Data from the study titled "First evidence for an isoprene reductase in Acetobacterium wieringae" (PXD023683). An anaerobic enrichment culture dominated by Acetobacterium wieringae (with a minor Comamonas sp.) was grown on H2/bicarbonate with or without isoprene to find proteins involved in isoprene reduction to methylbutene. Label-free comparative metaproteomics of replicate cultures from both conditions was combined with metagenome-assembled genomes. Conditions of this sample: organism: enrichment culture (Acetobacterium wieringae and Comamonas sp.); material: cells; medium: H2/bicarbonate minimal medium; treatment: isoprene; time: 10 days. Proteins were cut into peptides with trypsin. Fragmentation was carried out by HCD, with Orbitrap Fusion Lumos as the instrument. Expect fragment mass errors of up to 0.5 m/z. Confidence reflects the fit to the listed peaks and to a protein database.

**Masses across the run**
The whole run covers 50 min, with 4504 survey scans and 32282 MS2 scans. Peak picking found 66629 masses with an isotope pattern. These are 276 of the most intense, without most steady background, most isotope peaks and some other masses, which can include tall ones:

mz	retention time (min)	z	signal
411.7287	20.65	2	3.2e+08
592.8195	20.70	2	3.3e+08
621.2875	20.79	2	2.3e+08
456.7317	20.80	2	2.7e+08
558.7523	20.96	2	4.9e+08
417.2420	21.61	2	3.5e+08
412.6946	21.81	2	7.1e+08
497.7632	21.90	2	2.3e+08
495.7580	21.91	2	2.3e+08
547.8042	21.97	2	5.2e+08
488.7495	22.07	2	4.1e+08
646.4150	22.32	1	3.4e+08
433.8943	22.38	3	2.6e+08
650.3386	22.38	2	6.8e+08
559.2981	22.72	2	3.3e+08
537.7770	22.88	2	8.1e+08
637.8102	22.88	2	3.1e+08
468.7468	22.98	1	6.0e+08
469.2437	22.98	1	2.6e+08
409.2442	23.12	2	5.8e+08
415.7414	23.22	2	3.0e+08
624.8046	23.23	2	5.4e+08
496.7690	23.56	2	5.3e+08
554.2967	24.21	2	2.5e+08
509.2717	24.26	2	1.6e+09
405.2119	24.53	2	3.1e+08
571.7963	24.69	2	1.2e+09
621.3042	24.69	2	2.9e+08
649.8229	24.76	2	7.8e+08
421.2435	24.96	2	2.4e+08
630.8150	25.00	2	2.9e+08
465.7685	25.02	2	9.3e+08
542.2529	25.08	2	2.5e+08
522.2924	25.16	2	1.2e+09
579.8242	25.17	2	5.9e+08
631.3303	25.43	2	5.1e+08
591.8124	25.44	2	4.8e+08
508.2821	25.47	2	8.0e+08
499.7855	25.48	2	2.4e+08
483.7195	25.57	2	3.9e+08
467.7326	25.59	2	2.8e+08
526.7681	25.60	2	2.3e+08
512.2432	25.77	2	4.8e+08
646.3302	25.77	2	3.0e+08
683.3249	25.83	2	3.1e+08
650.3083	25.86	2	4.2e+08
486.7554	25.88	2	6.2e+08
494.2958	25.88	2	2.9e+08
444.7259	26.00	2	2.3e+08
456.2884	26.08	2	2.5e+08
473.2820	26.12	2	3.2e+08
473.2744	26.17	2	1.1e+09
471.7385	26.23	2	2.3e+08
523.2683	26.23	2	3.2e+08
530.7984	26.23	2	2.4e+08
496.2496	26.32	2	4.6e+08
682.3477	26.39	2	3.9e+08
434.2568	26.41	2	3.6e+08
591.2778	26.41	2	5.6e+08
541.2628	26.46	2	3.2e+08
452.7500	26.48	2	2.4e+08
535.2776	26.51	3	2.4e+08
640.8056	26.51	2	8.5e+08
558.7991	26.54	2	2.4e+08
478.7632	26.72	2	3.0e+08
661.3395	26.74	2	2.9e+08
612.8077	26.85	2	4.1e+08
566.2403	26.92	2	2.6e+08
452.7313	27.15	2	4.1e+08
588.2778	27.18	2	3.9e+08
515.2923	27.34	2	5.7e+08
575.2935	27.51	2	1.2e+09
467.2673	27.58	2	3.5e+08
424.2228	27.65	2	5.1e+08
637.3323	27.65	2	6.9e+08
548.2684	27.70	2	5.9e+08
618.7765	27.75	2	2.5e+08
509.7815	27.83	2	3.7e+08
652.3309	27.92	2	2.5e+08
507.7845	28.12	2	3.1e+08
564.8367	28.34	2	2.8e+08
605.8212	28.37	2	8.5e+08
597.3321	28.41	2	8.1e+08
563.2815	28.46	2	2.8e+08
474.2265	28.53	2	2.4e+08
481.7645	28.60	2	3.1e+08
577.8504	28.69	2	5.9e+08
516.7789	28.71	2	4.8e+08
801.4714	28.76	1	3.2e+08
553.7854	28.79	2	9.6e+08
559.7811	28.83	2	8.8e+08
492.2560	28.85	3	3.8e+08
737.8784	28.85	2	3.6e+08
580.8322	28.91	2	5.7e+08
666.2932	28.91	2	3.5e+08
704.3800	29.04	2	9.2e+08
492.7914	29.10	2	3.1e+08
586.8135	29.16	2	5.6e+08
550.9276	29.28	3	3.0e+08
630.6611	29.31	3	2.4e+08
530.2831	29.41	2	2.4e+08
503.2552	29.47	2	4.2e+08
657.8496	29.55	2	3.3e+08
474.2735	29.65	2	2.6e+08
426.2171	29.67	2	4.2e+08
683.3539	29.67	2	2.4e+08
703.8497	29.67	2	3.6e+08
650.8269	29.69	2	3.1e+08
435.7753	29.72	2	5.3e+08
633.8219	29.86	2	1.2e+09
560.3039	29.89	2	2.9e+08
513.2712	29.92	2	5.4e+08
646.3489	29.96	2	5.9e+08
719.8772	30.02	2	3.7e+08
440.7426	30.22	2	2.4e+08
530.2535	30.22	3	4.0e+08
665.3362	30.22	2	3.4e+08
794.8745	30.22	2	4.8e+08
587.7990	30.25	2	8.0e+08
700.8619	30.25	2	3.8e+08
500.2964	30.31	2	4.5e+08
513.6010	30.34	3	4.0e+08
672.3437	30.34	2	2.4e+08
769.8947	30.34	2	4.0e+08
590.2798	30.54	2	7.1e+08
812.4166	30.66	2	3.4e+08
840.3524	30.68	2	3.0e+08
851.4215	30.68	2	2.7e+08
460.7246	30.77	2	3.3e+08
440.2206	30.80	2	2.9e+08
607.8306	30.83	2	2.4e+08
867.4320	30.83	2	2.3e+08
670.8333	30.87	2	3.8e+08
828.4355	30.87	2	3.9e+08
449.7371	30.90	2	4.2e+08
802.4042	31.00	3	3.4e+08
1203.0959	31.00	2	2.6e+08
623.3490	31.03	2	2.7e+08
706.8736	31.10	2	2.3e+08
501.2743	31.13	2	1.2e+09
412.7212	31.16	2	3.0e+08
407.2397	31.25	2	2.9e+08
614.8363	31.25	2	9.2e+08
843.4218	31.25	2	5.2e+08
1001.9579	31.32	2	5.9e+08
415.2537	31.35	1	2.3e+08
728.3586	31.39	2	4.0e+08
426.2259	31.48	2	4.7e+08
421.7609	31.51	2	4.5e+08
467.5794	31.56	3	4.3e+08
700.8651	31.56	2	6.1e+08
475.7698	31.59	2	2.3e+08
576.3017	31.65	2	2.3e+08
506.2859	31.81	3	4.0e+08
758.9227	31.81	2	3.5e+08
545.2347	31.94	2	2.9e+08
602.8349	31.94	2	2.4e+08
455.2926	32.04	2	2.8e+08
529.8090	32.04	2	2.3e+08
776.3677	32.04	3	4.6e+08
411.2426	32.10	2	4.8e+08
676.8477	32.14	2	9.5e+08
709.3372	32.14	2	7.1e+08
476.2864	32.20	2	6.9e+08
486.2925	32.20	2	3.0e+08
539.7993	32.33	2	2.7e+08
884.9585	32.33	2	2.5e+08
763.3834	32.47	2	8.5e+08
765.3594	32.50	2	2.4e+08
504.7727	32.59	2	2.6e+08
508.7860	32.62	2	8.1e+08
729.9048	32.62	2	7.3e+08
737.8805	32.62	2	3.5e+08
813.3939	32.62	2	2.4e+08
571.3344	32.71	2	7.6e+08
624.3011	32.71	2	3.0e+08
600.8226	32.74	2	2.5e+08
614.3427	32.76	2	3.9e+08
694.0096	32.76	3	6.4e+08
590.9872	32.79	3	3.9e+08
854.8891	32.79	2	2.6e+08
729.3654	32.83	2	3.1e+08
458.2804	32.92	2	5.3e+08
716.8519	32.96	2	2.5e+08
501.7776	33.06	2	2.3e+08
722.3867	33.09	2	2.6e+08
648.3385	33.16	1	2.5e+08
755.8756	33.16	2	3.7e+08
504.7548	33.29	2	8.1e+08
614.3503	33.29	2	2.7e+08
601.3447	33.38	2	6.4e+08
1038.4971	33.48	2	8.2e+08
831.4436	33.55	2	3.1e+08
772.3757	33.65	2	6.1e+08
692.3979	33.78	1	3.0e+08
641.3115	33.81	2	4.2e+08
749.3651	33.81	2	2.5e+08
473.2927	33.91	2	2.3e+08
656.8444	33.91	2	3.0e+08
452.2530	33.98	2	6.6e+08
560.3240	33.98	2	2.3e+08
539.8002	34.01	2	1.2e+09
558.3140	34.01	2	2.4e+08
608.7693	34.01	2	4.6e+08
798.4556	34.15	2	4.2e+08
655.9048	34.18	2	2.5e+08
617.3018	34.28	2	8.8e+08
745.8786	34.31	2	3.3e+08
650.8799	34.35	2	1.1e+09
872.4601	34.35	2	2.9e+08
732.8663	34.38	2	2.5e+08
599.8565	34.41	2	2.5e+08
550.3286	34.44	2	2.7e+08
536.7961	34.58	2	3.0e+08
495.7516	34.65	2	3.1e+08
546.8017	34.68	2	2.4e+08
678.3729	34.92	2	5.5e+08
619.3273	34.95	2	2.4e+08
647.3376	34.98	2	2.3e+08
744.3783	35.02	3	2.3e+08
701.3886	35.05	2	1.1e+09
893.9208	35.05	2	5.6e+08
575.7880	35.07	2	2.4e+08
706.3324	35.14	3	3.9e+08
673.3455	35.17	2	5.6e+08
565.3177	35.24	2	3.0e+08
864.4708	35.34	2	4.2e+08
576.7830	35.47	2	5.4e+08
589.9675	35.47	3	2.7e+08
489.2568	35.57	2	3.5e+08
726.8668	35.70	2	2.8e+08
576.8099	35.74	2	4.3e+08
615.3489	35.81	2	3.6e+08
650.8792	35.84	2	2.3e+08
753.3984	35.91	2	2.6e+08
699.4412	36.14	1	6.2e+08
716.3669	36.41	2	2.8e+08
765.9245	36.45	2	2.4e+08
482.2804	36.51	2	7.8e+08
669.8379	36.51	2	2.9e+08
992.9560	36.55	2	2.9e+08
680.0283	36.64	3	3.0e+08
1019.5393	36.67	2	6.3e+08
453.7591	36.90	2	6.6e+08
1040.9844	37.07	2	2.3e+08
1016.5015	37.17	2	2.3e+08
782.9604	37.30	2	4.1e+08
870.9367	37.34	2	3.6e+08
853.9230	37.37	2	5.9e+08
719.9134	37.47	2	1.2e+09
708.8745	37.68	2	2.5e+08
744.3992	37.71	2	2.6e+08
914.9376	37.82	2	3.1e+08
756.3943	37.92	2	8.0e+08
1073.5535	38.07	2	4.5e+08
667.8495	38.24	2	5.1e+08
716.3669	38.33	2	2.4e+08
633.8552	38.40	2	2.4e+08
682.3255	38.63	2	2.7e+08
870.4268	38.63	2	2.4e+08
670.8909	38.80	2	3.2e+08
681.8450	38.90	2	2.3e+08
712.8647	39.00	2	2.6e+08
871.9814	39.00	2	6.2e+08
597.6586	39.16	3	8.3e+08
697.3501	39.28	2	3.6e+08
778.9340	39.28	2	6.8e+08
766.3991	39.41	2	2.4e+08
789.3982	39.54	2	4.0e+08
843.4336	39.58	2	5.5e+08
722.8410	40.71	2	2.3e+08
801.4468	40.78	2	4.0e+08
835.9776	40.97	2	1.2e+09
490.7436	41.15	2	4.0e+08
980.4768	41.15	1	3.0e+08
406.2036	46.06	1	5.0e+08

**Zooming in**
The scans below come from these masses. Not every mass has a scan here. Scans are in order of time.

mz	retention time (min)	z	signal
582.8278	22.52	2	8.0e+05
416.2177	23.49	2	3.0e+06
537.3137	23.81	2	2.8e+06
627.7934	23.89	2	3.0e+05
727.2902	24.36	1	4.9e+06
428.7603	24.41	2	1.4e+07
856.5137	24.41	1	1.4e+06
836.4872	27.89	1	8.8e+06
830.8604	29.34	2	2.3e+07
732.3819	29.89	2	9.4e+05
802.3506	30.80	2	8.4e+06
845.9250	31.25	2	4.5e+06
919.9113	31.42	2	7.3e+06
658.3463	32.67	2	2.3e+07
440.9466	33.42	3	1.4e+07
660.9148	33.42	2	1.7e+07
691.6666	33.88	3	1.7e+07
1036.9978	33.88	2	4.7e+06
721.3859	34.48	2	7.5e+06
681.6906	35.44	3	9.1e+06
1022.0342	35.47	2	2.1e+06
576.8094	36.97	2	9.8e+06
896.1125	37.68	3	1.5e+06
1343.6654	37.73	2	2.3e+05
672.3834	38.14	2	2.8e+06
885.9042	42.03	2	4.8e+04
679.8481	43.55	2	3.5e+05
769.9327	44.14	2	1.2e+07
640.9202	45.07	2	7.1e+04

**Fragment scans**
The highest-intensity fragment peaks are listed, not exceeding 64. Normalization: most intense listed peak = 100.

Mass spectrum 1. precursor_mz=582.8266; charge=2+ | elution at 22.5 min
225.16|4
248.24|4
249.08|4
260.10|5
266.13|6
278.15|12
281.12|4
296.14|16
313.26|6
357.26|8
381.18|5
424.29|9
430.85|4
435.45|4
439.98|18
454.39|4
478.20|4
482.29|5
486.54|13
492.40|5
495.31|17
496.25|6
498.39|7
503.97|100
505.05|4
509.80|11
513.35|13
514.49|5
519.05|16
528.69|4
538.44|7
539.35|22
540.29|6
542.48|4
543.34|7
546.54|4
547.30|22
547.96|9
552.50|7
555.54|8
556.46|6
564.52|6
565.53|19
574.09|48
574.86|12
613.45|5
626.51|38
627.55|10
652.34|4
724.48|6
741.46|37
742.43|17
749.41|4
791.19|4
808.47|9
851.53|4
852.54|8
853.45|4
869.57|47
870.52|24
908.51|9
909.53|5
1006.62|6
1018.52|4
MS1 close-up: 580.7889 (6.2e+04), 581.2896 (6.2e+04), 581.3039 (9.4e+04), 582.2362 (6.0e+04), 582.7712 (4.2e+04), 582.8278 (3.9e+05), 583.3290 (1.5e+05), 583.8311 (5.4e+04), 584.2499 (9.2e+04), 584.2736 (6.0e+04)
Leading candidate: ASHQDIRPLK
How sure: confident
What each peak is:
| m/z | ion |
|---|---|
| 260.10 | y2 |
| 278.15 | b3-H2O |
| 296.14 | b3 |
| 357.26 | y3 |
| 424.29 | b4 |
| 435.45 | y7^2 |
| 503.97 | y8^2 |
| 509.80 | b9^2 |
| 513.35 | y4 |
| 514.49 | y4 M+1 |
| 539.35 | b5 |
| 540.29 | b5 M+1 |
| 547.30 | y9^2 |
| 574.09 | p-H2O^2 |
| 626.51 | y5 |
| 627.55 | y5 M+1 |
| 652.34 | b6 |
| 724.48 | y6-NH3 |
| 741.46 | y6 |
| 742.43 | y6 M+1 |
| 808.47 | b7 |
| 851.53 | y7-H2O |
| 852.54 | y7-NH3 |
| 853.45 | y7-NH3 M+1 |
| 869.57 | y7 |
| 870.52 | y7 M+1 |
| 1006.62 | y8 |
| 1018.52 | b9 |

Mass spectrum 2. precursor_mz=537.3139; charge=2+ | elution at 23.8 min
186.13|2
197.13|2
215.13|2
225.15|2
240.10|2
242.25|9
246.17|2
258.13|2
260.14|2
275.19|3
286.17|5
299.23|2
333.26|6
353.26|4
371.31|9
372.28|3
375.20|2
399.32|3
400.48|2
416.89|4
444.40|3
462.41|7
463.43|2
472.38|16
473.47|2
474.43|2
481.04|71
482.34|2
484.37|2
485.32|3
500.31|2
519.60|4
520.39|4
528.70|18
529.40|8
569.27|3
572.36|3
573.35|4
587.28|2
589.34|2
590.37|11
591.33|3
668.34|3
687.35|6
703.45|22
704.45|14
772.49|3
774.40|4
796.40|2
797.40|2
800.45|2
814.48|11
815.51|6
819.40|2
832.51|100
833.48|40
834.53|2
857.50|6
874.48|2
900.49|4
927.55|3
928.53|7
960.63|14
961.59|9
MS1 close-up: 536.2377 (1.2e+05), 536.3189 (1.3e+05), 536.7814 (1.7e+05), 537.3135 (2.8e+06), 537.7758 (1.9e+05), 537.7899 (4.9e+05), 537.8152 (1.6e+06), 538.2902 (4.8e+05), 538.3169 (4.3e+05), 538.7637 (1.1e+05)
Leading candidate: IKEIQESVK
How sure: confident
What each peak is:
| m/z | ion |
|---|---|
| 225.15 | b2-NH3 |
| 242.25 | b2 |
| 246.17 | y2 |
| 333.26 | y3 |
| 353.26 | b3-H2O |
| 371.31 | b3 |
| 372.28 | b3 M+1 |
| 462.41 | y4 |
| 463.43 | y4 M+1 |
| 481.04 | y8^2 |
| 484.37 | b4 |
| 528.70 | p-H2O^2 |
| 572.36 | y5-H2O |
| 573.35 | y5-NH3 |
| 590.37 | y5 |
| 591.33 | y5 M+1 |
| 703.45 | y6 |
| 814.48 | y7-H2O |
| 832.51 | y7 |
| 833.48 | y7 M+1 |
| 927.55 | b8 |
| 960.63 | y8 |
| 961.59 | y8 M+1 |

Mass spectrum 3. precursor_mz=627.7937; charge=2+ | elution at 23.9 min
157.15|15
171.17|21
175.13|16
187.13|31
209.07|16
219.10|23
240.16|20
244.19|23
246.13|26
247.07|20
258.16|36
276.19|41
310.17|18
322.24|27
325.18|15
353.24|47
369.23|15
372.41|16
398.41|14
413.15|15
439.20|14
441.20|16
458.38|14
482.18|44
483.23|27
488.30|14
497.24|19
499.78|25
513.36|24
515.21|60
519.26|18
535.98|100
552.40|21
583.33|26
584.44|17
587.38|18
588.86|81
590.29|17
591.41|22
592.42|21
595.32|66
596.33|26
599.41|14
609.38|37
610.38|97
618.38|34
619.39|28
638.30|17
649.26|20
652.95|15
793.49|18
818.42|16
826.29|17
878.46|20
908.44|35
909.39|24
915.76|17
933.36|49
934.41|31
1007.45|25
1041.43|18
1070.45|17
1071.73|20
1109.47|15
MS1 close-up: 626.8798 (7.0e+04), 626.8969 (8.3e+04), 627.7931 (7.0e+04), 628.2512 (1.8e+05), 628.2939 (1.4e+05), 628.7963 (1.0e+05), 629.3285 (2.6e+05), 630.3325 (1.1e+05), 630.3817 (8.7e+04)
Leading candidate: AIHDDNPDMVK
How sure: confident
What each peak is:
| m/z | ion |
|---|---|
| 157.15 | a2 |
| 246.13 | y2 |
| 322.24 | b3 |
| 535.98 | y9^2 |
| 552.40 | b5 |
| 618.38 | p-H2O^2 |
| 649.26 | b6-NH3 |
| 818.42 | y7 |
| 878.46 | b8 |
| 933.36 | y8 |
| 934.41 | y8 M+1 |
| 1070.45 | y9 |

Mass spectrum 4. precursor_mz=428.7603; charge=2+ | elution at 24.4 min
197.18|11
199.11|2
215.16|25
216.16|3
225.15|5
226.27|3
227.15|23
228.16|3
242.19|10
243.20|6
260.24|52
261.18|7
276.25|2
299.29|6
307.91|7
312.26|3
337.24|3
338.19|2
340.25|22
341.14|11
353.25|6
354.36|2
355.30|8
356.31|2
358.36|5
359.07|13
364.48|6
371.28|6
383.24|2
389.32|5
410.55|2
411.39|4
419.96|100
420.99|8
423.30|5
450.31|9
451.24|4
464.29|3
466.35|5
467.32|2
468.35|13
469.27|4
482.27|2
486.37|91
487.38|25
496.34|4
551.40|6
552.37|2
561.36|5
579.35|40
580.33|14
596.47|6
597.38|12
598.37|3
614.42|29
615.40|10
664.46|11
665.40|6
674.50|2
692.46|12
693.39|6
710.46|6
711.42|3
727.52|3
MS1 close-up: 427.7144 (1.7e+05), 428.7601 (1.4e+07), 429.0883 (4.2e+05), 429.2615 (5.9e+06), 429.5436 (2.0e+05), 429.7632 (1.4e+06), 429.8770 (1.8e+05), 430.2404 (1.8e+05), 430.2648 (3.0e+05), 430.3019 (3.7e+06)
Leading candidate: ELKPEIK
How sure: confident
What each peak is:
| m/z | ion |
|---|---|
| 215.16 | a2 |
| 225.15 | b2-H2O |
| 242.19 | y2-H2O |
| 260.24 | y2 |
| 353.25 | b3-H2O |
| 389.32 | y3 |
| 419.96 | p-H2O^2 |
| 450.31 | b4-H2O |
| 468.35 | b4 |
| 486.37 | y4 |
| 487.38 | y4 M+1 |
| 579.35 | b5-H2O |
| 596.47 | y5-H2O |
| 597.38 | b5 |
| 598.37 | b5 M+1 |
| 614.42 | y5 |
| 615.40 | y5 M+1 |
| 692.46 | b6-H2O |
| 727.52 | y6 |

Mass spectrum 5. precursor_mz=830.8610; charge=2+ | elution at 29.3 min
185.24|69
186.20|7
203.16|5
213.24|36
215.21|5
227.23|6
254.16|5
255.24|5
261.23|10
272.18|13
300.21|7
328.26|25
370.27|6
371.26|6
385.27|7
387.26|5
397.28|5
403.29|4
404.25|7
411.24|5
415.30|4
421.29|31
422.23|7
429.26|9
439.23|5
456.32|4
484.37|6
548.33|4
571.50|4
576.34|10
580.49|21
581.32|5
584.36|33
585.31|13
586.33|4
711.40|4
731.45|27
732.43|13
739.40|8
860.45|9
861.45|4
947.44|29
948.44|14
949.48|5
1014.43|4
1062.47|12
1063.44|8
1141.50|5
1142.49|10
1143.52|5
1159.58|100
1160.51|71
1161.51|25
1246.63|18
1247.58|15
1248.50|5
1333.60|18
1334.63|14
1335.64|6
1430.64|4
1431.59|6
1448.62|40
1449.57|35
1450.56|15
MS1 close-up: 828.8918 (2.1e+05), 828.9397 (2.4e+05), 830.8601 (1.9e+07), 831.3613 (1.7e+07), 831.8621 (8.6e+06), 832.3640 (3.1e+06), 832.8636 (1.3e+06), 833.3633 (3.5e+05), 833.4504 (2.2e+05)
Leading candidate: LVDSSPDSEFYC[Carbamidomethyl]NK
How sure: confident
What each peak is:
| m/z | ion |
|---|---|
| 185.24 | a2 |
| 213.24 | b2 |
| 261.23 | y2 |
| 300.21 | a3 |
| 328.26 | b3 |
| 387.26 | a4 |
| 397.28 | b4-H2O |
| 403.29 | y3-H2O |
| 404.25 | y3-NH3 |
| 415.30 | b4 |
| 421.29 | y3 |
| 422.23 | y3 M+1 |
| 484.37 | b5-H2O |
| 580.49 | y9^2 |
| 584.36 | y4 |
| 585.31 | y4 M+1 |
| 731.45 | y5 |
| 732.43 | y5 M+1 |
| 860.45 | y6 |
| 861.45 | y6 M+1 |
| 947.44 | y7 |
| 948.44 | y7 M+1 |
| 1062.47 | y8 |
| 1063.44 | y8 M+1 |
| 1141.50 | y9-H2O |
| 1142.49 | y9-NH3 |
| 1143.52 | y9-NH3 M+1 |
| 1159.58 | y9 |
| 1160.51 | y9 M+1 |
| 1246.63 | y10 |
| 1247.58 | y10 M+1 |
| 1333.60 | y11 |
| 1334.63 | y11 M+1 |
| 1430.64 | y12-H2O |
| 1431.59 | y12-NH3 |
| 1448.62 | y12 |
| 1449.57 | y12 M+1 |

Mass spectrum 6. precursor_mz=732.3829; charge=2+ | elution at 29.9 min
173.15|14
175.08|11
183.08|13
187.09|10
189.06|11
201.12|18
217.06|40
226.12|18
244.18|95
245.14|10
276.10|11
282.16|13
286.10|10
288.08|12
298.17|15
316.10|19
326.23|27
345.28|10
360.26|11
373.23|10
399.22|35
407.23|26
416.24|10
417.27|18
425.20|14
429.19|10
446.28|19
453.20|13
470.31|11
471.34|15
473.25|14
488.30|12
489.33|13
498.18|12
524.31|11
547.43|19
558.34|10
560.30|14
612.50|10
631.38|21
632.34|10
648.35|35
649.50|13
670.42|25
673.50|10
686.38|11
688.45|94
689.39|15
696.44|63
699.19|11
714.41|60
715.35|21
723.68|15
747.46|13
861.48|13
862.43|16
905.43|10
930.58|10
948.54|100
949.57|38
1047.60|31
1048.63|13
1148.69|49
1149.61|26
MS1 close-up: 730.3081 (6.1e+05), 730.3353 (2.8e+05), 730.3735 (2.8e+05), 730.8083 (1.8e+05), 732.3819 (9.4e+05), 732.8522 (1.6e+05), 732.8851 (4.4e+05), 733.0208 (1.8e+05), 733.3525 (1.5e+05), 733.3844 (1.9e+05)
Leading candidate: TDVTVSNVTTGIEK
How sure: confident
What each peak is:
| m/z | ion |
|---|---|
| 189.06 | a2 |
| 217.06 | b2 |
| 276.10 | y2 |
| 298.17 | b3-H2O |
| 316.10 | b3 |
| 399.22 | b4-H2O |
| 417.27 | b4 |
| 446.28 | y4 |
| 488.30 | a5 |
| 524.31 | y10^2 |
| 547.43 | y5 |
| 631.38 | y6-NH3 |
| 632.34 | y6-NH3 M+1 |
| 648.35 | y6 |
| 649.50 | y6 M+1 |
| 723.68 | p-H2O^2 |
| 747.46 | y7 |
| 861.48 | y8 |
| 948.54 | y9 |
| 949.57 | y9 M+1 |
| 1047.60 | y10 |
| 1048.63 | y10 M+1 |
| 1148.69 | y11 |
| 1149.61 | y11 M+1 |

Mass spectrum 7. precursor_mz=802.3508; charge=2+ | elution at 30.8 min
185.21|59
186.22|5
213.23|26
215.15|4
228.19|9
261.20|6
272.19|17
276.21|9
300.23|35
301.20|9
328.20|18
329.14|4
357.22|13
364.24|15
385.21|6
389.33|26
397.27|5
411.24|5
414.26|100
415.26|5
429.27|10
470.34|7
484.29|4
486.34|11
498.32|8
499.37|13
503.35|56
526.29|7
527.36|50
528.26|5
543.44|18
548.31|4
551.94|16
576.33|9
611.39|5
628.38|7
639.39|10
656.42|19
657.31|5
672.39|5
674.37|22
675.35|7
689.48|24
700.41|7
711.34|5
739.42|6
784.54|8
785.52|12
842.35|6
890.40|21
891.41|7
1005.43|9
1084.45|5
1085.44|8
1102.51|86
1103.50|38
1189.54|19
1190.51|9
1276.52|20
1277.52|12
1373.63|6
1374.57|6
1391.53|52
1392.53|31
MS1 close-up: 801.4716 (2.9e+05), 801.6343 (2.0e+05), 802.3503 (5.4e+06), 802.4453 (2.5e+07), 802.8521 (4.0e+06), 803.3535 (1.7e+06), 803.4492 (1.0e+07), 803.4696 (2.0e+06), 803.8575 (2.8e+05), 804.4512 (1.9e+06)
Compared with scan 5, the neutral mass is about 57.02 Da lighter. The peaks in common include scan 5's b2, b3, b4 and y2. Shifted by that mass: that scan's y3 to 364.24, y4 to 527.36, y5 to 674.37, y7 to 890.40, y8 to 1005.43.
Leading candidate: LVDSSPDSEFYCNK
How sure: confident
What each peak is:
| m/z | ion |
|---|---|
| 185.21 | a2 |
| 213.23 | b2 |
| 261.20 | y2 |
| 300.23 | a3 |
| 328.20 | b3 |
| 364.24 | y3 |
| 397.27 | b4-H2O |
| 415.26 | b4 |
| 484.29 | b5-H2O |
| 503.35 | y8^2 |
| 527.36 | y4 |
| 528.26 | y4 M+1 |
| 551.94 | y9^2 |
| 656.42 | y5-H2O |
| 674.37 | y5 |
| 675.35 | y5 M+1 |
| 890.40 | y7 |
| 891.41 | y7 M+1 |
| 1005.43 | y8 |
| 1084.45 | y9-H2O |
| 1085.44 | y9-NH3 |
| 1102.51 | y9 |
| 1103.50 | y9 M+1 |
| 1189.54 | y10 |
| 1190.51 | y10 M+1 |
| 1276.52 | y11 |
| 1277.52 | y11 M+1 |
| 1373.63 | y12-H2O |
| 1374.57 | y12-NH3 |
| 1391.53 | y12 |
| 1392.53 | y12 M+1 |

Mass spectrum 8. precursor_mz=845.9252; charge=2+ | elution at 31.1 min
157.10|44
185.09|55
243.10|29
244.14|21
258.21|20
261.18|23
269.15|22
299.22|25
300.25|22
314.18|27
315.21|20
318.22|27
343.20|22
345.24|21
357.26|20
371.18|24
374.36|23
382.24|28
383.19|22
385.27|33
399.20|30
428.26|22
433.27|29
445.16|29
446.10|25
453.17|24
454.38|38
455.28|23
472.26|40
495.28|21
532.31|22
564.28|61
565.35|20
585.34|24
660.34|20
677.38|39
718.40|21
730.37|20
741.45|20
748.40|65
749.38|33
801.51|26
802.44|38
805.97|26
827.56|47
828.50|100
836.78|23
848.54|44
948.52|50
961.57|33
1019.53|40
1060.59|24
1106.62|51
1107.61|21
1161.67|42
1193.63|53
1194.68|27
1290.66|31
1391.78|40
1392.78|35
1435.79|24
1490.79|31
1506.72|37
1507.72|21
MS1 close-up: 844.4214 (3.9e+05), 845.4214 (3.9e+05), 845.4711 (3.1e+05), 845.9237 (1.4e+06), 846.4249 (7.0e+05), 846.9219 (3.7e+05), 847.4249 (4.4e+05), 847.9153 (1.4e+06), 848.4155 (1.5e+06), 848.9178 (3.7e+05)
Leading candidate: AIAGGGASSATVAIMDNGK
How sure: confident
What each peak is:
| m/z | ion |
|---|---|
| 157.10 | a2 |
| 185.09 | b2 |
| 318.22 | y3 |
| 433.27 | y4 |
| 564.28 | y5 |
| 565.35 | y5 M+1 |
| 585.34 | b8 |
| 660.34 | y6-NH3 |
| 677.38 | y6 |
| 718.40 | y16^2 |
| 730.37 | y7-H2O |
| 748.40 | y7 |
| 749.38 | y7 M+1 |
| 801.51 | y18-H2O^2 |
| 836.78 | p-H2O^2 |
| 948.52 | y9 |
| 1019.53 | y10 |
| 1106.62 | y11 |
| 1107.61 | y11 M+1 |
| 1193.63 | y12 |
| 1194.68 | y12 M+1 |
| 1435.79 | y16 |
| 1506.72 | y17 |
| 1507.72 | y17 M+1 |

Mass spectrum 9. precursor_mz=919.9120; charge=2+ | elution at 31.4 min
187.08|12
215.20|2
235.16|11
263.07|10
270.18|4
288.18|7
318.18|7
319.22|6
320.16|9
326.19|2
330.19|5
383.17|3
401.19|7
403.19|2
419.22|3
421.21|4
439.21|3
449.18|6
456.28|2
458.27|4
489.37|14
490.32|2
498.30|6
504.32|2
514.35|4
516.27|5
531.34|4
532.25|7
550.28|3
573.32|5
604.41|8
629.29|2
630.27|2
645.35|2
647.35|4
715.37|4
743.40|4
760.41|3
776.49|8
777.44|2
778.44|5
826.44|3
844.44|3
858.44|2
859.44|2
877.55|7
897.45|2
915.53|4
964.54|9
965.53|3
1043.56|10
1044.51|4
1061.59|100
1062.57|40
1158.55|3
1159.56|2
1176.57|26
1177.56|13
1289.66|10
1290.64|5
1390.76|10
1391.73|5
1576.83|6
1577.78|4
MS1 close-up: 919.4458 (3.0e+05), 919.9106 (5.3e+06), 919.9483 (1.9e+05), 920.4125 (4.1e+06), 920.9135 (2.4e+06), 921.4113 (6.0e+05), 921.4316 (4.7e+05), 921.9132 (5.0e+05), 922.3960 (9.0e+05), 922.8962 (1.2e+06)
Leading candidate: MMGETLDPSTGDDGLTAK
How sure: confident
What each peak is:
| m/z | ion |
|---|---|
| 235.16 | a2 |
| 263.07 | b2 |
| 319.22 | y3 |
| 320.16 | b3 |
| 421.21 | a4 |
| 439.21 | y9^2 |
| 449.18 | b4 |
| 489.37 | y5 |
| 490.32 | y5 M+1 |
| 531.34 | y11^2 |
| 532.25 | b5-H2O |
| 550.28 | b5 |
| 604.41 | y6 |
| 776.49 | y8 |
| 777.44 | y8 M+1 |
| 778.44 | b7 |
| 858.44 | b8-NH3 |
| 877.55 | y9 |
| 964.54 | y10 |
| 965.53 | y10 M+1 |
| 1043.56 | y11-H2O |
| 1061.59 | y11 |
| 1062.57 | y11 M+1 |
| 1158.55 | y12-H2O |
| 1176.57 | y12 |
| 1177.56 | y12 M+1 |
| 1289.66 | y13 |
| 1290.64 | y13 M+1 |
| 1390.76 | y14 |
| 1391.73 | y14 M+1 |
| 1576.83 | y16 |
| 1577.78 | y16 M+1 |

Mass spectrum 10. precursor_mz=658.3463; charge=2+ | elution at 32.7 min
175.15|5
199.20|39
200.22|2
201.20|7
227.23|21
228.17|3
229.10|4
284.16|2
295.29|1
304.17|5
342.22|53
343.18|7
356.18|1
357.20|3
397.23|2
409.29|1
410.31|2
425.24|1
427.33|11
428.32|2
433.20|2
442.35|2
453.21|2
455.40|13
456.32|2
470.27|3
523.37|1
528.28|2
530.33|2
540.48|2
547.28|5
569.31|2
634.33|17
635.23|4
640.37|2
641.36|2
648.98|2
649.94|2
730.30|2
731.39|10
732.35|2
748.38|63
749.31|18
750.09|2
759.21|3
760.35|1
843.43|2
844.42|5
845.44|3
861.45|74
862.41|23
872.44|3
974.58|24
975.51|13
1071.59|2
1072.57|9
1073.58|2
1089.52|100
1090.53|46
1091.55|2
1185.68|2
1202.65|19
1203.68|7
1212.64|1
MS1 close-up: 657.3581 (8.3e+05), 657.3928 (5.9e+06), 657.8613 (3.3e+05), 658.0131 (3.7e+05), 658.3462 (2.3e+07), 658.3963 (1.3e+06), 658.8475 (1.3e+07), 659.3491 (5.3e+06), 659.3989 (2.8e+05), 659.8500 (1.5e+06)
Leading candidate: ILDIINSNEER
How sure: confident
What each peak is:
| m/z | ion |
|---|---|
| 175.15 | y1 |
| 199.20 | a2 |
| 227.23 | b2 |
| 304.17 | y2 |
| 342.22 | b3 |
| 427.33 | a4 |
| 433.20 | y3 |
| 455.40 | b4 |
| 456.32 | b4 M+1 |
| 547.28 | y4 |
| 634.33 | y5 |
| 635.23 | y5 M+1 |
| 730.30 | y6-H2O |
| 731.39 | y6-NH3 |
| 732.35 | y6-NH3 M+1 |
| 748.38 | y6 |
| 749.31 | y6 M+1 |
| 844.42 | y7-NH3 |
| 845.44 | y7-NH3 M+1 |
| 861.45 | y7 |
| 862.41 | y7 M+1 |
| 974.58 | y8 |
| 975.51 | y8 M+1 |
| 1071.59 | y9-H2O |
| 1072.57 | y9-NH3 |
| 1073.58 | y9-NH3 M+1 |
| 1089.52 | y9 |
| 1090.53 | y9 M+1 |
| 1202.65 | y10 |
| 1203.68 | y10 M+1 |

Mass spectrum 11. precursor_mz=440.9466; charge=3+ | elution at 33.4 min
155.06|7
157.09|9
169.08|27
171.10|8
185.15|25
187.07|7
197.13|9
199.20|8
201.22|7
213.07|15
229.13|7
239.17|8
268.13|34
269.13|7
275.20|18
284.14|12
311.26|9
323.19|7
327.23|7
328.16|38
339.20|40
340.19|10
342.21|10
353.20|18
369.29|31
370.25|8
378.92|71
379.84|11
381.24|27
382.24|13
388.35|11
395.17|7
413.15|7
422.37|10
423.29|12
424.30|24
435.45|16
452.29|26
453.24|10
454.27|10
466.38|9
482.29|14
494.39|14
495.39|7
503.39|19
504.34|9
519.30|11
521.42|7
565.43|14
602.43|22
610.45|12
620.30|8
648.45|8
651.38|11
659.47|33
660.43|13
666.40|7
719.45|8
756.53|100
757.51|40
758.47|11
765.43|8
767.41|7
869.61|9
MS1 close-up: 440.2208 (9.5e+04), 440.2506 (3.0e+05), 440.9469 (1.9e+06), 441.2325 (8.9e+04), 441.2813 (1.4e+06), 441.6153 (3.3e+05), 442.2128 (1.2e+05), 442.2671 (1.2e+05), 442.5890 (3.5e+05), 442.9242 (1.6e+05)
Leading candidate: APVAILPGVDIKK
How sure: confident
What each peak is:
| m/z | ion |
|---|---|
| 169.08 | b2 |
| 268.13 | b3 |
| 275.20 | y2 |
| 311.26 | a4 |
| 328.16 | y9^3 |
| 339.20 | b4 |
| 378.92 | y7^2 |
| 388.35 | y3 |
| 424.30 | a5 |
| 435.45 | y8^2 |
| 452.29 | b5 |
| 453.24 | b5 M+1 |
| 503.39 | y4 |
| 565.43 | b6 |
| 602.43 | y5 |
| 659.47 | y6 |
| 660.43 | y6 M+1 |
| 719.45 | b8 |
| 756.53 | y7 |
| 757.51 | y7 M+1 |
| 869.61 | y8 |

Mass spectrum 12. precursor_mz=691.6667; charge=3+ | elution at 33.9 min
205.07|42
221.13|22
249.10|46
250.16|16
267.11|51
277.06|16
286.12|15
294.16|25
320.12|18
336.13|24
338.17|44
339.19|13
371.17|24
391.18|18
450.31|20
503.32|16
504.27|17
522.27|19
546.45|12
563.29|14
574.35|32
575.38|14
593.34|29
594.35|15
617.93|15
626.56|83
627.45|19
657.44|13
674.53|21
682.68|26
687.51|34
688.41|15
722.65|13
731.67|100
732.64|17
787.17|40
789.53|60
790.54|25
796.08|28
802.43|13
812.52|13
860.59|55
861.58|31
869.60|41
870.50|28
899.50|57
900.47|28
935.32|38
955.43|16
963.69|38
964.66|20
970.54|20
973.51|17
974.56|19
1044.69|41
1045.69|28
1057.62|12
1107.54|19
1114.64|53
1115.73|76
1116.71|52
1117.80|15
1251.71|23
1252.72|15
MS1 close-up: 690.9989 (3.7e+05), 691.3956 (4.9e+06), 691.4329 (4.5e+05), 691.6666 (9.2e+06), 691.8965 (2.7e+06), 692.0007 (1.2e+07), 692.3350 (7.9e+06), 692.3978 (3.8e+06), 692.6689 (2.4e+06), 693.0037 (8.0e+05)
Leading candidate: FGMFEPIHGSAPDIANQNK
How sure: confident
What each peak is:
| m/z | ion |
|---|---|
| 205.07 | b2 |
| 336.13 | b3 |
| 503.32 | y4 |
| 574.35 | y5 |
| 575.38 | y5 M+1 |
| 626.56 | y12^2 |
| 687.51 | y6 |
| 688.41 | y6 M+1 |
| 731.67 | y14^2 |
| 796.08 | y15^2 |
| 802.43 | y7 |
| 869.60 | y16^2 |
| 899.50 | y8 |
| 900.47 | y8 M+1 |
| 935.32 | y17^2 |
| 963.69 | y18^2 |
| 970.54 | y9 |
| 1057.62 | y10 |
| 1114.64 | y11 |
| 1251.71 | y12 |
| 1252.72 | y12 M+1 |

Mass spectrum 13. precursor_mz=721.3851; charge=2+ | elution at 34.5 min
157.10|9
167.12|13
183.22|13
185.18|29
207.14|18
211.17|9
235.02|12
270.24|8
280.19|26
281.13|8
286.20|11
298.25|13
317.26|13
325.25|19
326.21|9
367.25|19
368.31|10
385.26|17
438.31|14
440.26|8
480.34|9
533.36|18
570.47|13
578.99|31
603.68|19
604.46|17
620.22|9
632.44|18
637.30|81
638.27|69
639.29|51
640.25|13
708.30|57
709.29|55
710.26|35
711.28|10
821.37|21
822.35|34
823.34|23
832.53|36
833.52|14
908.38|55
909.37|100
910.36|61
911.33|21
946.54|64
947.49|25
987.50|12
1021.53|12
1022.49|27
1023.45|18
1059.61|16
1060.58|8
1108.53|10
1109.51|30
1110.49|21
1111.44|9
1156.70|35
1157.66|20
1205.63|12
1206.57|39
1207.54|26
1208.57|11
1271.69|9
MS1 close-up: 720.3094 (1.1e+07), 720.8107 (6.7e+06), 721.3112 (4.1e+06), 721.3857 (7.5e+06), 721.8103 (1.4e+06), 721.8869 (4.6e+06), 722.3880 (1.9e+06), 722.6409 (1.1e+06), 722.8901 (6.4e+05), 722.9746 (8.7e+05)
Leading candidate: VADPLNLSVTDAAR
How sure: confident
What each peak is:
| m/z | ion |
|---|---|
| 157.10 | y1-H2O |
| 286.20 | b3 |
| 317.26 | y3 |
| 533.36 | y5 |
| 578.99 | y11^2 |
| 632.44 | y6 |
| 832.53 | y8 |
| 833.52 | y8 M+1 |
| 909.37 | b9 |
| 910.36 | b9 M+1 |
| 946.54 | y9 |
| 947.49 | y9 M+1 |
| 1059.61 | y10 |
| 1060.58 | y10 M+1 |
| 1108.53 | b11-NH3 |
| 1156.70 | y11 |
| 1157.66 | y11 M+1 |
| 1271.69 | y12 |

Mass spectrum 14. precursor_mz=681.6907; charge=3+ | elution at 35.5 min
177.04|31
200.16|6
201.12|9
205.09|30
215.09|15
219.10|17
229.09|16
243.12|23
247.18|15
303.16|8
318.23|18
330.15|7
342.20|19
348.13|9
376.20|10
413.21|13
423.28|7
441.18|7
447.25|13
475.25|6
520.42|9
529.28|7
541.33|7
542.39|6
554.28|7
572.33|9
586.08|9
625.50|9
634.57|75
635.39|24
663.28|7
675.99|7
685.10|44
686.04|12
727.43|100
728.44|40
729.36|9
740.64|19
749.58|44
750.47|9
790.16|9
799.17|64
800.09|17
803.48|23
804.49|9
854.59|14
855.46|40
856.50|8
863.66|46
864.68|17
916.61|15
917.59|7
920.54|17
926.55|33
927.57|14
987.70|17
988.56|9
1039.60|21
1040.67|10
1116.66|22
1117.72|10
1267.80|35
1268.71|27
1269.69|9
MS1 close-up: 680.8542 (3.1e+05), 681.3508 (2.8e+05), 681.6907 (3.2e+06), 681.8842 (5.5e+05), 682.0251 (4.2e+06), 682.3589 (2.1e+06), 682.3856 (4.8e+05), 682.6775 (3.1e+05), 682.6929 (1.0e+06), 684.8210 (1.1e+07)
Leading candidate: GFLEVETPMLAKPTPEGAR
How sure: confident
What each peak is:
| m/z | ion |
|---|---|
| 177.04 | a2 |
| 205.09 | b2 |
| 229.09 | y2-NH3 |
| 303.16 | y3 |
| 318.23 | b3 |
| 423.28 | y12^3 |
| 447.25 | b4 |
| 520.42 | y10^2 |
| 529.28 | y5 |
| 586.08 | y11^2 or b11-H2O^2 |
| 625.50 | y12-H2O^2 |
| 634.57 | y12^2 |
| 685.10 | y13^2 |
| 727.43 | y7 |
| 728.44 | y7 M+1 |
| 740.64 | y14-H2O^2 |
| 749.58 | y14^2 |
| 790.16 | y15-H2O^2 |
| 799.17 | y15^2 |
| 854.59 | y16-H2O^2 |
| 855.46 | y8 |
| 856.50 | y8 M+1 |
| 863.66 | y16^2 |
| 926.55 | y9 |
| 927.57 | y9 M+1 |
| 1039.60 | y10 |
| 1040.67 | y10 M+1 |
| 1267.80 | y12 |
| 1268.71 | y12 M+1 |

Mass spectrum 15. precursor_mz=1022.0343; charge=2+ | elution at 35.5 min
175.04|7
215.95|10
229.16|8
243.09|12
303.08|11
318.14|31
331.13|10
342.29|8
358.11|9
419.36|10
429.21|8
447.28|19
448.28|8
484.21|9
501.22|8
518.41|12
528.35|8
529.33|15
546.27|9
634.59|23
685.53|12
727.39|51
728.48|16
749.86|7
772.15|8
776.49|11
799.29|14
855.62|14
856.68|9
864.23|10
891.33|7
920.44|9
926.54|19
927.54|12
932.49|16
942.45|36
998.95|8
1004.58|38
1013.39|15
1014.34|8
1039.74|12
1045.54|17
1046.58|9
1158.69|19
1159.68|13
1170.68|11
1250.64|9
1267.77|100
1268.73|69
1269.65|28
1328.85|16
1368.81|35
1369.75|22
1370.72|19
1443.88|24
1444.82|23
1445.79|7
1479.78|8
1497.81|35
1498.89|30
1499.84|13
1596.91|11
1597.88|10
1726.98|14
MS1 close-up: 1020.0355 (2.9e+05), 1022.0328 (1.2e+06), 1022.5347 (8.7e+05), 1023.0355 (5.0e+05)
The same neutral mass as scan 14, at another charge and at about the same time. The peaks in common include scan 14's y3, y5, y7, y9, y10, y12, y12^2 and y15^2.
Leading candidate: GFLEVETPMLAKPTPEGAR
How sure: confident
What each peak is:
| m/z | ion |
|---|---|
| 175.04 | y1 |
| 229.16 | y2-NH3 |
| 303.08 | y3 |
| 318.14 | b3 |
| 419.36 | a4 |
| 429.21 | b4-H2O |
| 447.28 | b4 |
| 448.28 | b4 M+1 |
| 518.41 | a5 |
| 528.35 | b5-H2O |
| 529.33 | y5 |
| 546.27 | b5 |
| 634.59 | y12^2 |
| 727.39 | y7 |
| 728.48 | y7 M+1 |
| 776.49 | b7 |
| 799.29 | y15^2 |
| 855.62 | y8 or b8-H2O |
| 926.54 | y9 |
| 927.54 | y9 M+1 |
| 1004.58 | b9 |
| 1013.39 | p-H2O^2 |
| 1039.74 | y10 |
| 1170.68 | y11 or b11-H2O |
| 1250.64 | y12-NH3 |
| 1267.77 | y12 |
| 1268.73 | y12 M+1 |
| 1368.81 | y13 |
| 1369.75 | y13 M+1 |
| 1479.78 | y14-H2O |
| 1497.81 | y14 |
| 1498.89 | y14 M+1 |
| 1596.91 | y15 |
| 1597.88 | y15 M+1 |

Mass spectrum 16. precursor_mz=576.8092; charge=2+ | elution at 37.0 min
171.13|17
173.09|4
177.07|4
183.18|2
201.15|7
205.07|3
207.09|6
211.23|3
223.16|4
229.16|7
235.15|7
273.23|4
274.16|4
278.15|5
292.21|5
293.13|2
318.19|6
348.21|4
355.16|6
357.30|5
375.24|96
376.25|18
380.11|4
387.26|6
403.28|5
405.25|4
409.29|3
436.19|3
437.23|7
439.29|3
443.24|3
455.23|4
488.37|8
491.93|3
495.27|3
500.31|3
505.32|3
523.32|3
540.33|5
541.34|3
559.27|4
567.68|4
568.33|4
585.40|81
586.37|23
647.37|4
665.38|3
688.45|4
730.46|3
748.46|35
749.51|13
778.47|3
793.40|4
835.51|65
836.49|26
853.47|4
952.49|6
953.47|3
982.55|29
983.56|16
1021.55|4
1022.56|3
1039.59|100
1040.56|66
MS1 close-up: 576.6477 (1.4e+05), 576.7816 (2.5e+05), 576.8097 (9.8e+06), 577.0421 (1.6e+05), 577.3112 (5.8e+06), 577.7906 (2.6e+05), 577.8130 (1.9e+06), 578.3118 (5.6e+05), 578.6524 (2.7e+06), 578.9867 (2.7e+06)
Leading candidate: IGFSYPLPMK
How sure: confident
What each peak is:
| m/z | ion |
|---|---|
| 171.13 | b2 |
| 278.15 | y2 |
| 318.19 | b3 |
| 357.30 | y3-H2O |
| 375.24 | y3 |
| 376.25 | y3 M+1 |
| 387.26 | b4-H2O |
| 405.25 | b4 |
| 488.37 | y4 |
| 540.33 | a5 |
| 585.40 | y5 |
| 586.37 | y5 M+1 |
| 647.37 | b6-H2O |
| 665.38 | b6 |
| 730.46 | y6-H2O |
| 748.46 | y6 |
| 749.51 | y6 M+1 |
| 778.47 | b7 |
| 835.51 | y7 |
| 836.49 | y7 M+1 |
| 982.55 | y8 |
| 983.56 | y8 M+1 |
| 1021.55 | y9-H2O |
| 1039.59 | y9 |
| 1040.56 | y9 M+1 |

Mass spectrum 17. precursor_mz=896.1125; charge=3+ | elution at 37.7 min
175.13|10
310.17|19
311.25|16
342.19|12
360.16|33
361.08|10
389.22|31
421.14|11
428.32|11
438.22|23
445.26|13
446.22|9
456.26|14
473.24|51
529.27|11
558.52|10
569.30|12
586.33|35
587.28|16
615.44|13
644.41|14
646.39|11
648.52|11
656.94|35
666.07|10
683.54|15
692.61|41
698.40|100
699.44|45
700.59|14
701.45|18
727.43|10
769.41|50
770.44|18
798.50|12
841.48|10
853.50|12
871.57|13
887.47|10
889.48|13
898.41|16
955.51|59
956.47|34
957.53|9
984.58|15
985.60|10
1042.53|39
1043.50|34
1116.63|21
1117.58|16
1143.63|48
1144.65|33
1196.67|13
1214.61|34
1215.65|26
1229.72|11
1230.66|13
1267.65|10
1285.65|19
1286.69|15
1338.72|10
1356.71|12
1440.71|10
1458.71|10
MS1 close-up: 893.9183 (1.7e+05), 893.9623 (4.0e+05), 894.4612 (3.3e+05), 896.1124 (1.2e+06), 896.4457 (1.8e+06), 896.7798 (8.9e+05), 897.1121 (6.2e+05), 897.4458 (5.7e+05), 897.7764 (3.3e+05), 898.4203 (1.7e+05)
Leading candidate: SSGQIIDSTINLTAAATSGEAPYQYK
How sure: confident
What each peak is:
| m/z | ion |
|---|---|
| 175.13 | b2 |
| 310.17 | y2 |
| 342.19 | b4-H2O |
| 360.16 | b4 |
| 361.08 | b4 M+1 |
| 438.22 | y3 |
| 445.26 | a5 or b9^2 |
| 456.26 | b5-NH3 |
| 473.24 | b5 |
| 569.30 | b6-NH3 |
| 586.33 | b6 |
| 587.28 | b6 M+1 |
| 656.94 | b13-H2O^2 |
| 666.07 | b13^2 |
| 692.61 | b14-H2O^2 |
| 698.40 | y5 |
| 699.44 | y5 M+1 |
| 701.45 | b7 or b14^2 |
| 769.41 | y6 |
| 889.48 | b9 |
| 898.41 | y7 |
| 955.51 | y8 |
| 956.47 | y8 M+1 |
| 984.58 | b10-H2O or y19-H2O^2 |
| 1042.53 | y9 |
| 1116.63 | b11 |
| 1117.58 | b11 M+1 |
| 1143.63 | y10 |
| 1144.65 | y10 M+1 |
| 1196.67 | y11-H2O |
| 1214.61 | y11 |
| 1215.65 | y11 M+1 |
| 1229.72 | b12 |
| 1267.65 | y12-H2O |
| 1285.65 | y12 |
| 1286.69 | y12 M+1 |
| 1356.71 | y13 |
| 1440.71 | y14-NH3 |

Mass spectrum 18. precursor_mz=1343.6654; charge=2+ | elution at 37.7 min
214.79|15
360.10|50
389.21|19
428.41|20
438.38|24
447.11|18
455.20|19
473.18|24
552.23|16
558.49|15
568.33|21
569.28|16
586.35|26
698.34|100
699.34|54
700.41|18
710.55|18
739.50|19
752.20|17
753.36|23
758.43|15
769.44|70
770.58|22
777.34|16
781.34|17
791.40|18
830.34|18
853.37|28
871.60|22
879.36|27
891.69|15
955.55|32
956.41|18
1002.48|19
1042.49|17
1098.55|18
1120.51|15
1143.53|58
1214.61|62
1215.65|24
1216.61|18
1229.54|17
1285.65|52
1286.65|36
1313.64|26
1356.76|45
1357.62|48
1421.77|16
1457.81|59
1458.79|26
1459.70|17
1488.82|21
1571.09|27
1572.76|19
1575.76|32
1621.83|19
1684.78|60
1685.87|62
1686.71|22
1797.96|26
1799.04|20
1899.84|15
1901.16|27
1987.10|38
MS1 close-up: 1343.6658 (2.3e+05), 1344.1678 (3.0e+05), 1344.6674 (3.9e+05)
The same neutral mass as scan 17, at another charge and at about the same time. The peaks in common include that scan's y5, y6, y8, y9, y10, y11, y12 and y13.
Leading candidate: SSGQIIDSTINLTAAATSGEAPYQYK
How sure: confident
What each peak is:
| m/z | ion |
|---|---|
| 360.10 | b4 |
| 438.38 | y3 |
| 455.20 | b5-H2O |
| 473.18 | b5 |
| 558.49 | a6 |
| 568.33 | b6-H2O |
| 586.35 | b6 |
| 698.34 | y5 |
| 699.34 | y5 M+1 |
| 769.44 | y6 |
| 770.58 | y6 M+1 |
| 871.60 | b9-H2O |
| 955.55 | y8 |
| 956.41 | y8 M+1 |
| 1002.48 | b10 |
| 1042.49 | y9 |
| 1098.55 | b11-H2O |
| 1143.53 | y10 |
| 1214.61 | y11 |
| 1215.65 | y11 M+1 |
| 1229.54 | b12 |
| 1285.65 | y12 |
| 1286.65 | y12 M+1 |
| 1313.64 | b13-NH3 |
| 1356.76 | y13 |
| 1357.62 | y13 M+1 |
| 1457.81 | y14 |
| 1458.79 | y14 M+1 |
| 1684.78 | y16 |
| 1685.87 | y16 M+1 |
| 1797.96 | y17 |
| 1799.04 | y17 M+1 |
| 1899.84 | b20-H2O |

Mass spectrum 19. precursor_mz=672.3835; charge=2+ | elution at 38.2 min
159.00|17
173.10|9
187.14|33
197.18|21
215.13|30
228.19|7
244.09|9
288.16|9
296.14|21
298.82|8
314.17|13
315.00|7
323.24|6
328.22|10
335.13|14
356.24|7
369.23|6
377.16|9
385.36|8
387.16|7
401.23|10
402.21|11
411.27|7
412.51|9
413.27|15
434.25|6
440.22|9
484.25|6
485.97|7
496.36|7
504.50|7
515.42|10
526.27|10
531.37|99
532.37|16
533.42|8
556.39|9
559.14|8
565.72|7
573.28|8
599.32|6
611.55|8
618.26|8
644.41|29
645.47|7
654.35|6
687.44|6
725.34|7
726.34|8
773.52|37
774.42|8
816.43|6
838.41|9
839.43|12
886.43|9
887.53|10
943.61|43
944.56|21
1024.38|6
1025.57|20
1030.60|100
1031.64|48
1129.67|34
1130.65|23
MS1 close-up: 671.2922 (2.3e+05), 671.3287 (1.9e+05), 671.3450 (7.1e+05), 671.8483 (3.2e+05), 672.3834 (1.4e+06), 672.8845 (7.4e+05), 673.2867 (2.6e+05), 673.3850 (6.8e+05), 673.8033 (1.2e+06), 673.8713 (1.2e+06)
Leading candidate: LTVSGLEIPVGMK
How sure: confident
What each peak is:
| m/z | ion |
|---|---|
| 187.14 | a2 |
| 197.18 | b2-H2O |
| 215.13 | b2 |
| 296.14 | b3-H2O |
| 314.17 | b3 |
| 335.13 | y3 |
| 387.16 | y7^2 |
| 401.23 | b4 |
| 434.25 | y4 |
| 440.22 | b5-H2O |
| 531.37 | y5 |
| 532.37 | y5 M+1 |
| 556.39 | y11-H2O^2 |
| 644.41 | y6 |
| 645.47 | y6 M+1 |
| 773.52 | y7 |
| 774.42 | y7 M+1 |
| 886.43 | y8 |
| 943.61 | y9 |
| 944.56 | y9 M+1 |
| 1030.60 | y10 |
| 1031.64 | y10 M+1 |
| 1129.67 | y11 |
| 1130.65 | y11 M+1 |

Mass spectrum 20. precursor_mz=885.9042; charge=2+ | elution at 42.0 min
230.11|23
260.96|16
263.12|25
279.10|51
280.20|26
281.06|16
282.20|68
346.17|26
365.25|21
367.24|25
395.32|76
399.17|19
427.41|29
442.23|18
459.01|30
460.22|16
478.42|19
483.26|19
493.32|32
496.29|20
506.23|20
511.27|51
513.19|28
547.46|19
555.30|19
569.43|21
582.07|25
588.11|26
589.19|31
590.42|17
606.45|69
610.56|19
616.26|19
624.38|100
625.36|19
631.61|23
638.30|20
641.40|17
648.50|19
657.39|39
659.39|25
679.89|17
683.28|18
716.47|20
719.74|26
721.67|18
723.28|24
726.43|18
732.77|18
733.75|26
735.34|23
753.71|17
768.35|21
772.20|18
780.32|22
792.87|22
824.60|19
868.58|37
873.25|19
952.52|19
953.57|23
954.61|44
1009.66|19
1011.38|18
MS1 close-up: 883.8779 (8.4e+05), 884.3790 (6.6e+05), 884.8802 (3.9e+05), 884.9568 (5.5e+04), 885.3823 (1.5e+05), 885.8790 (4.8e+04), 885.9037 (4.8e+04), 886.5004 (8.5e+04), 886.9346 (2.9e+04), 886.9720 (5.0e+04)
Leading candidate: unassigned

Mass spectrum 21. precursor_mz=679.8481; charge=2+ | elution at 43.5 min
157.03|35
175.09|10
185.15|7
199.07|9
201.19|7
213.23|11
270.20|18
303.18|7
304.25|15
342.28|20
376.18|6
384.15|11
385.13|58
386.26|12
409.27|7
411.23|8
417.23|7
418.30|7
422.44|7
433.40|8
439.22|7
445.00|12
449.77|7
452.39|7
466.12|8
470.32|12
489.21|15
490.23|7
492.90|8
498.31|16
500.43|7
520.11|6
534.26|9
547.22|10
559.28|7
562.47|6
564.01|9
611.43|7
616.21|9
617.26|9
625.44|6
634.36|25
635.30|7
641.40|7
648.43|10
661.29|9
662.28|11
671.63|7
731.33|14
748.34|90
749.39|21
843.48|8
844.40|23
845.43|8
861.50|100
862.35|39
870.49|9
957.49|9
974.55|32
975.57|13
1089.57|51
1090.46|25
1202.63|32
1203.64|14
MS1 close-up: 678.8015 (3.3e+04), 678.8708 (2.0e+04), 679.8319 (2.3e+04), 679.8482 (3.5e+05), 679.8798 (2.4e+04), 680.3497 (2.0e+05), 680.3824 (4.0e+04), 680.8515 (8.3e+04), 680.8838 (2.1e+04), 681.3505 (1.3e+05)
Compared with scan 10, the neutral mass is about 43.00 Da heavier. Shared peaks include scan 10's y3, y4, y5, y6, y7, y8, y9 and y10. Moved by the same mass: scan 10's b2 to 270.20, b3 to 385.13, b4 to 498.31.
Leading candidate: [Carbamyl]-ILDIINSNEER
How sure: fairly confident
What each peak is:
| m/z | ion |
|---|---|
| 157.03 | b1 |
| 175.09 | y1 |
| 270.20 | b2 |
| 304.25 | y2 |
| 385.13 | b3 |
| 386.26 | b3 M+1 |
| 433.40 | y3 |
| 470.32 | a4 |
| 498.31 | b4 |
| 547.22 | y4 |
| 611.43 | b5 |
| 616.21 | y5-H2O |
| 634.36 | y5 |
| 635.30 | y5 M+1 |
| 731.33 | y6-NH3 |
| 748.34 | y6 |
| 749.39 | y6 M+1 |
| 843.48 | y7-H2O |
| 844.40 | y7-NH3 |
| 845.43 | y7-NH3 M+1 |
| 861.50 | y7 |
| 862.35 | y7 M+1 |
| 957.49 | y8-NH3 |
| 974.55 | y8 |
| 975.57 | y8 M+1 |
| 1089.57 | y9 |
| 1090.46 | y9 M+1 |
| 1202.63 | y10 |
| 1203.64 | y10 M+1 |

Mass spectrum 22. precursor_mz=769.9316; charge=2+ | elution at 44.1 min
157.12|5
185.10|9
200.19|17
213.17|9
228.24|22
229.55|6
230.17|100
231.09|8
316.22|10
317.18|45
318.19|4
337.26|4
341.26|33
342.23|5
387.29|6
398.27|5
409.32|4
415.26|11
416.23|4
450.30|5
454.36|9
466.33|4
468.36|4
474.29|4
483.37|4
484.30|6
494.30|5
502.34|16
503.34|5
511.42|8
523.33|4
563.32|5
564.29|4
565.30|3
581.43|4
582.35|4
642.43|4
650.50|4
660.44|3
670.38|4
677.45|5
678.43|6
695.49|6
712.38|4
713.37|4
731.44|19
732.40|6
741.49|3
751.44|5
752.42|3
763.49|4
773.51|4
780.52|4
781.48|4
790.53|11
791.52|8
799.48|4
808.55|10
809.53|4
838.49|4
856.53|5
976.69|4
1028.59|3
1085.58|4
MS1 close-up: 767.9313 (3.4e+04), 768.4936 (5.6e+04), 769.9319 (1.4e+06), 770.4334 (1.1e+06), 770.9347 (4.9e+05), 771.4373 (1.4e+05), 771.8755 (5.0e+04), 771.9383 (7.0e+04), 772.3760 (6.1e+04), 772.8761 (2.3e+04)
Leading candidate: NILLGPSLPAFVSPN
How sure: confident
What each peak is:
| m/z | ion |
|---|---|
| 200.19 | a2 |
| 213.17 | y2-NH3 |
| 228.24 | b2 |
| 230.17 | y2 |
| 317.18 | y3 |
| 341.26 | b3 |
| 398.27 | y4-H2O |
| 416.23 | y4 |
| 454.36 | b4 |
| 483.37 | a5 |
| 494.30 | b5-NH3 |
| 511.42 | b5 |
| 563.32 | y5 |
| 677.45 | b7-H2O |
| 678.43 | b7-NH3 |
| 695.49 | b7 |
| 731.44 | y7 |
| 732.40 | y7 M+1 |
| 780.52 | a8 |
| 790.53 | b8-H2O |
| 808.55 | b8 |
| 809.53 | b8 M+1 |
| 976.69 | b10 |
| 1028.59 | y10 |
| 1085.58 | y11 |

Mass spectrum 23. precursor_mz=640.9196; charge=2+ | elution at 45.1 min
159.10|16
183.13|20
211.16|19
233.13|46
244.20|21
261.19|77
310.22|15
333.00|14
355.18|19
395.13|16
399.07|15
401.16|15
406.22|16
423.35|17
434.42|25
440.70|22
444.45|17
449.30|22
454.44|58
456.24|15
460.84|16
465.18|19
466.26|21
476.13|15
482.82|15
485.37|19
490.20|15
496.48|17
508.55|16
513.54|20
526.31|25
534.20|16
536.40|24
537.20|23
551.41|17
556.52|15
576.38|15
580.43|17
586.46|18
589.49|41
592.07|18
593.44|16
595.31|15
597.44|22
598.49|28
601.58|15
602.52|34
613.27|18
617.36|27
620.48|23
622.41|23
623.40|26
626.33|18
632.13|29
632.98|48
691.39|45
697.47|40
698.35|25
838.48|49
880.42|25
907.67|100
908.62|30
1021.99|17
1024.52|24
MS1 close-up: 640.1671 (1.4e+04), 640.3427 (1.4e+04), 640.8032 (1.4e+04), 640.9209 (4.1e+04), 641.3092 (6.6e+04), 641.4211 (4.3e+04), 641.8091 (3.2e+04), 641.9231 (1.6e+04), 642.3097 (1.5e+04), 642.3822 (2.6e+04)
Leading candidate: FIIPIVLLQPK
How sure: confident
What each peak is:
| m/z | ion |
|---|---|
| 233.13 | a2 |
| 244.20 | y2 |
| 261.19 | b2 |
| 454.44 | y8^2 |
| 485.37 | y4 |
| 598.49 | y5 |
| 632.13 | p-H2O^2 |
| 697.47 | y6 |
| 907.67 | y8 |
| 908.62 | y8 M+1 |

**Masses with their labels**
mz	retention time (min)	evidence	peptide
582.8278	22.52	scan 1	ASHQDIRPLK
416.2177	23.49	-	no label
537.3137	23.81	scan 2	IKEIQESVK
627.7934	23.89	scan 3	AIHDDNPDMVK
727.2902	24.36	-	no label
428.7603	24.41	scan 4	ELKPEIK
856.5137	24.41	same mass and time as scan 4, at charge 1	ELKPEIK
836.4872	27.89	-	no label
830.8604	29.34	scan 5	LVDSSPDSEFYC[Carbamidomethyl]NK
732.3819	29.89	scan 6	TDVTVSNVTTGIEK
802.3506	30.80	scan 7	LVDSSPDSEFYCNK
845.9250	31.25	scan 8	AIAGGGASSATVAIMDNGK
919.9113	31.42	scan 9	MMGETLDPSTGDDGLTAK
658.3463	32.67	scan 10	ILDIINSNEER
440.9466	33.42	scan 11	APVAILPGVDIKK
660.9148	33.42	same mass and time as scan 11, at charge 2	APVAILPGVDIKK
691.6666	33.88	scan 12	FGMFEPIHGSAPDIANQNK
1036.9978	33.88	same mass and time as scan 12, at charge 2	FGMFEPIHGSAPDIANQNK
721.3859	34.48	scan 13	VADPLNLSVTDAAR
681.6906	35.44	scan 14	GFLEVETPMLAKPTPEGAR
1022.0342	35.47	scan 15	GFLEVETPMLAKPTPEGAR
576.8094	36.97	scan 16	IGFSYPLPMK
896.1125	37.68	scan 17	SSGQIIDSTINLTAAATSGEAPYQYK
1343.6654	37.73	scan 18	SSGQIIDSTINLTAAATSGEAPYQYK
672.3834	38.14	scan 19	LTVSGLEIPVGMK
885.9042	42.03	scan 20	no label
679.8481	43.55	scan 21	[Carbamyl]-ILDIINSNEER
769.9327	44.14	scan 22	NILLGPSLPAFVSPN
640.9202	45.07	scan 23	FIIPIVLLQPK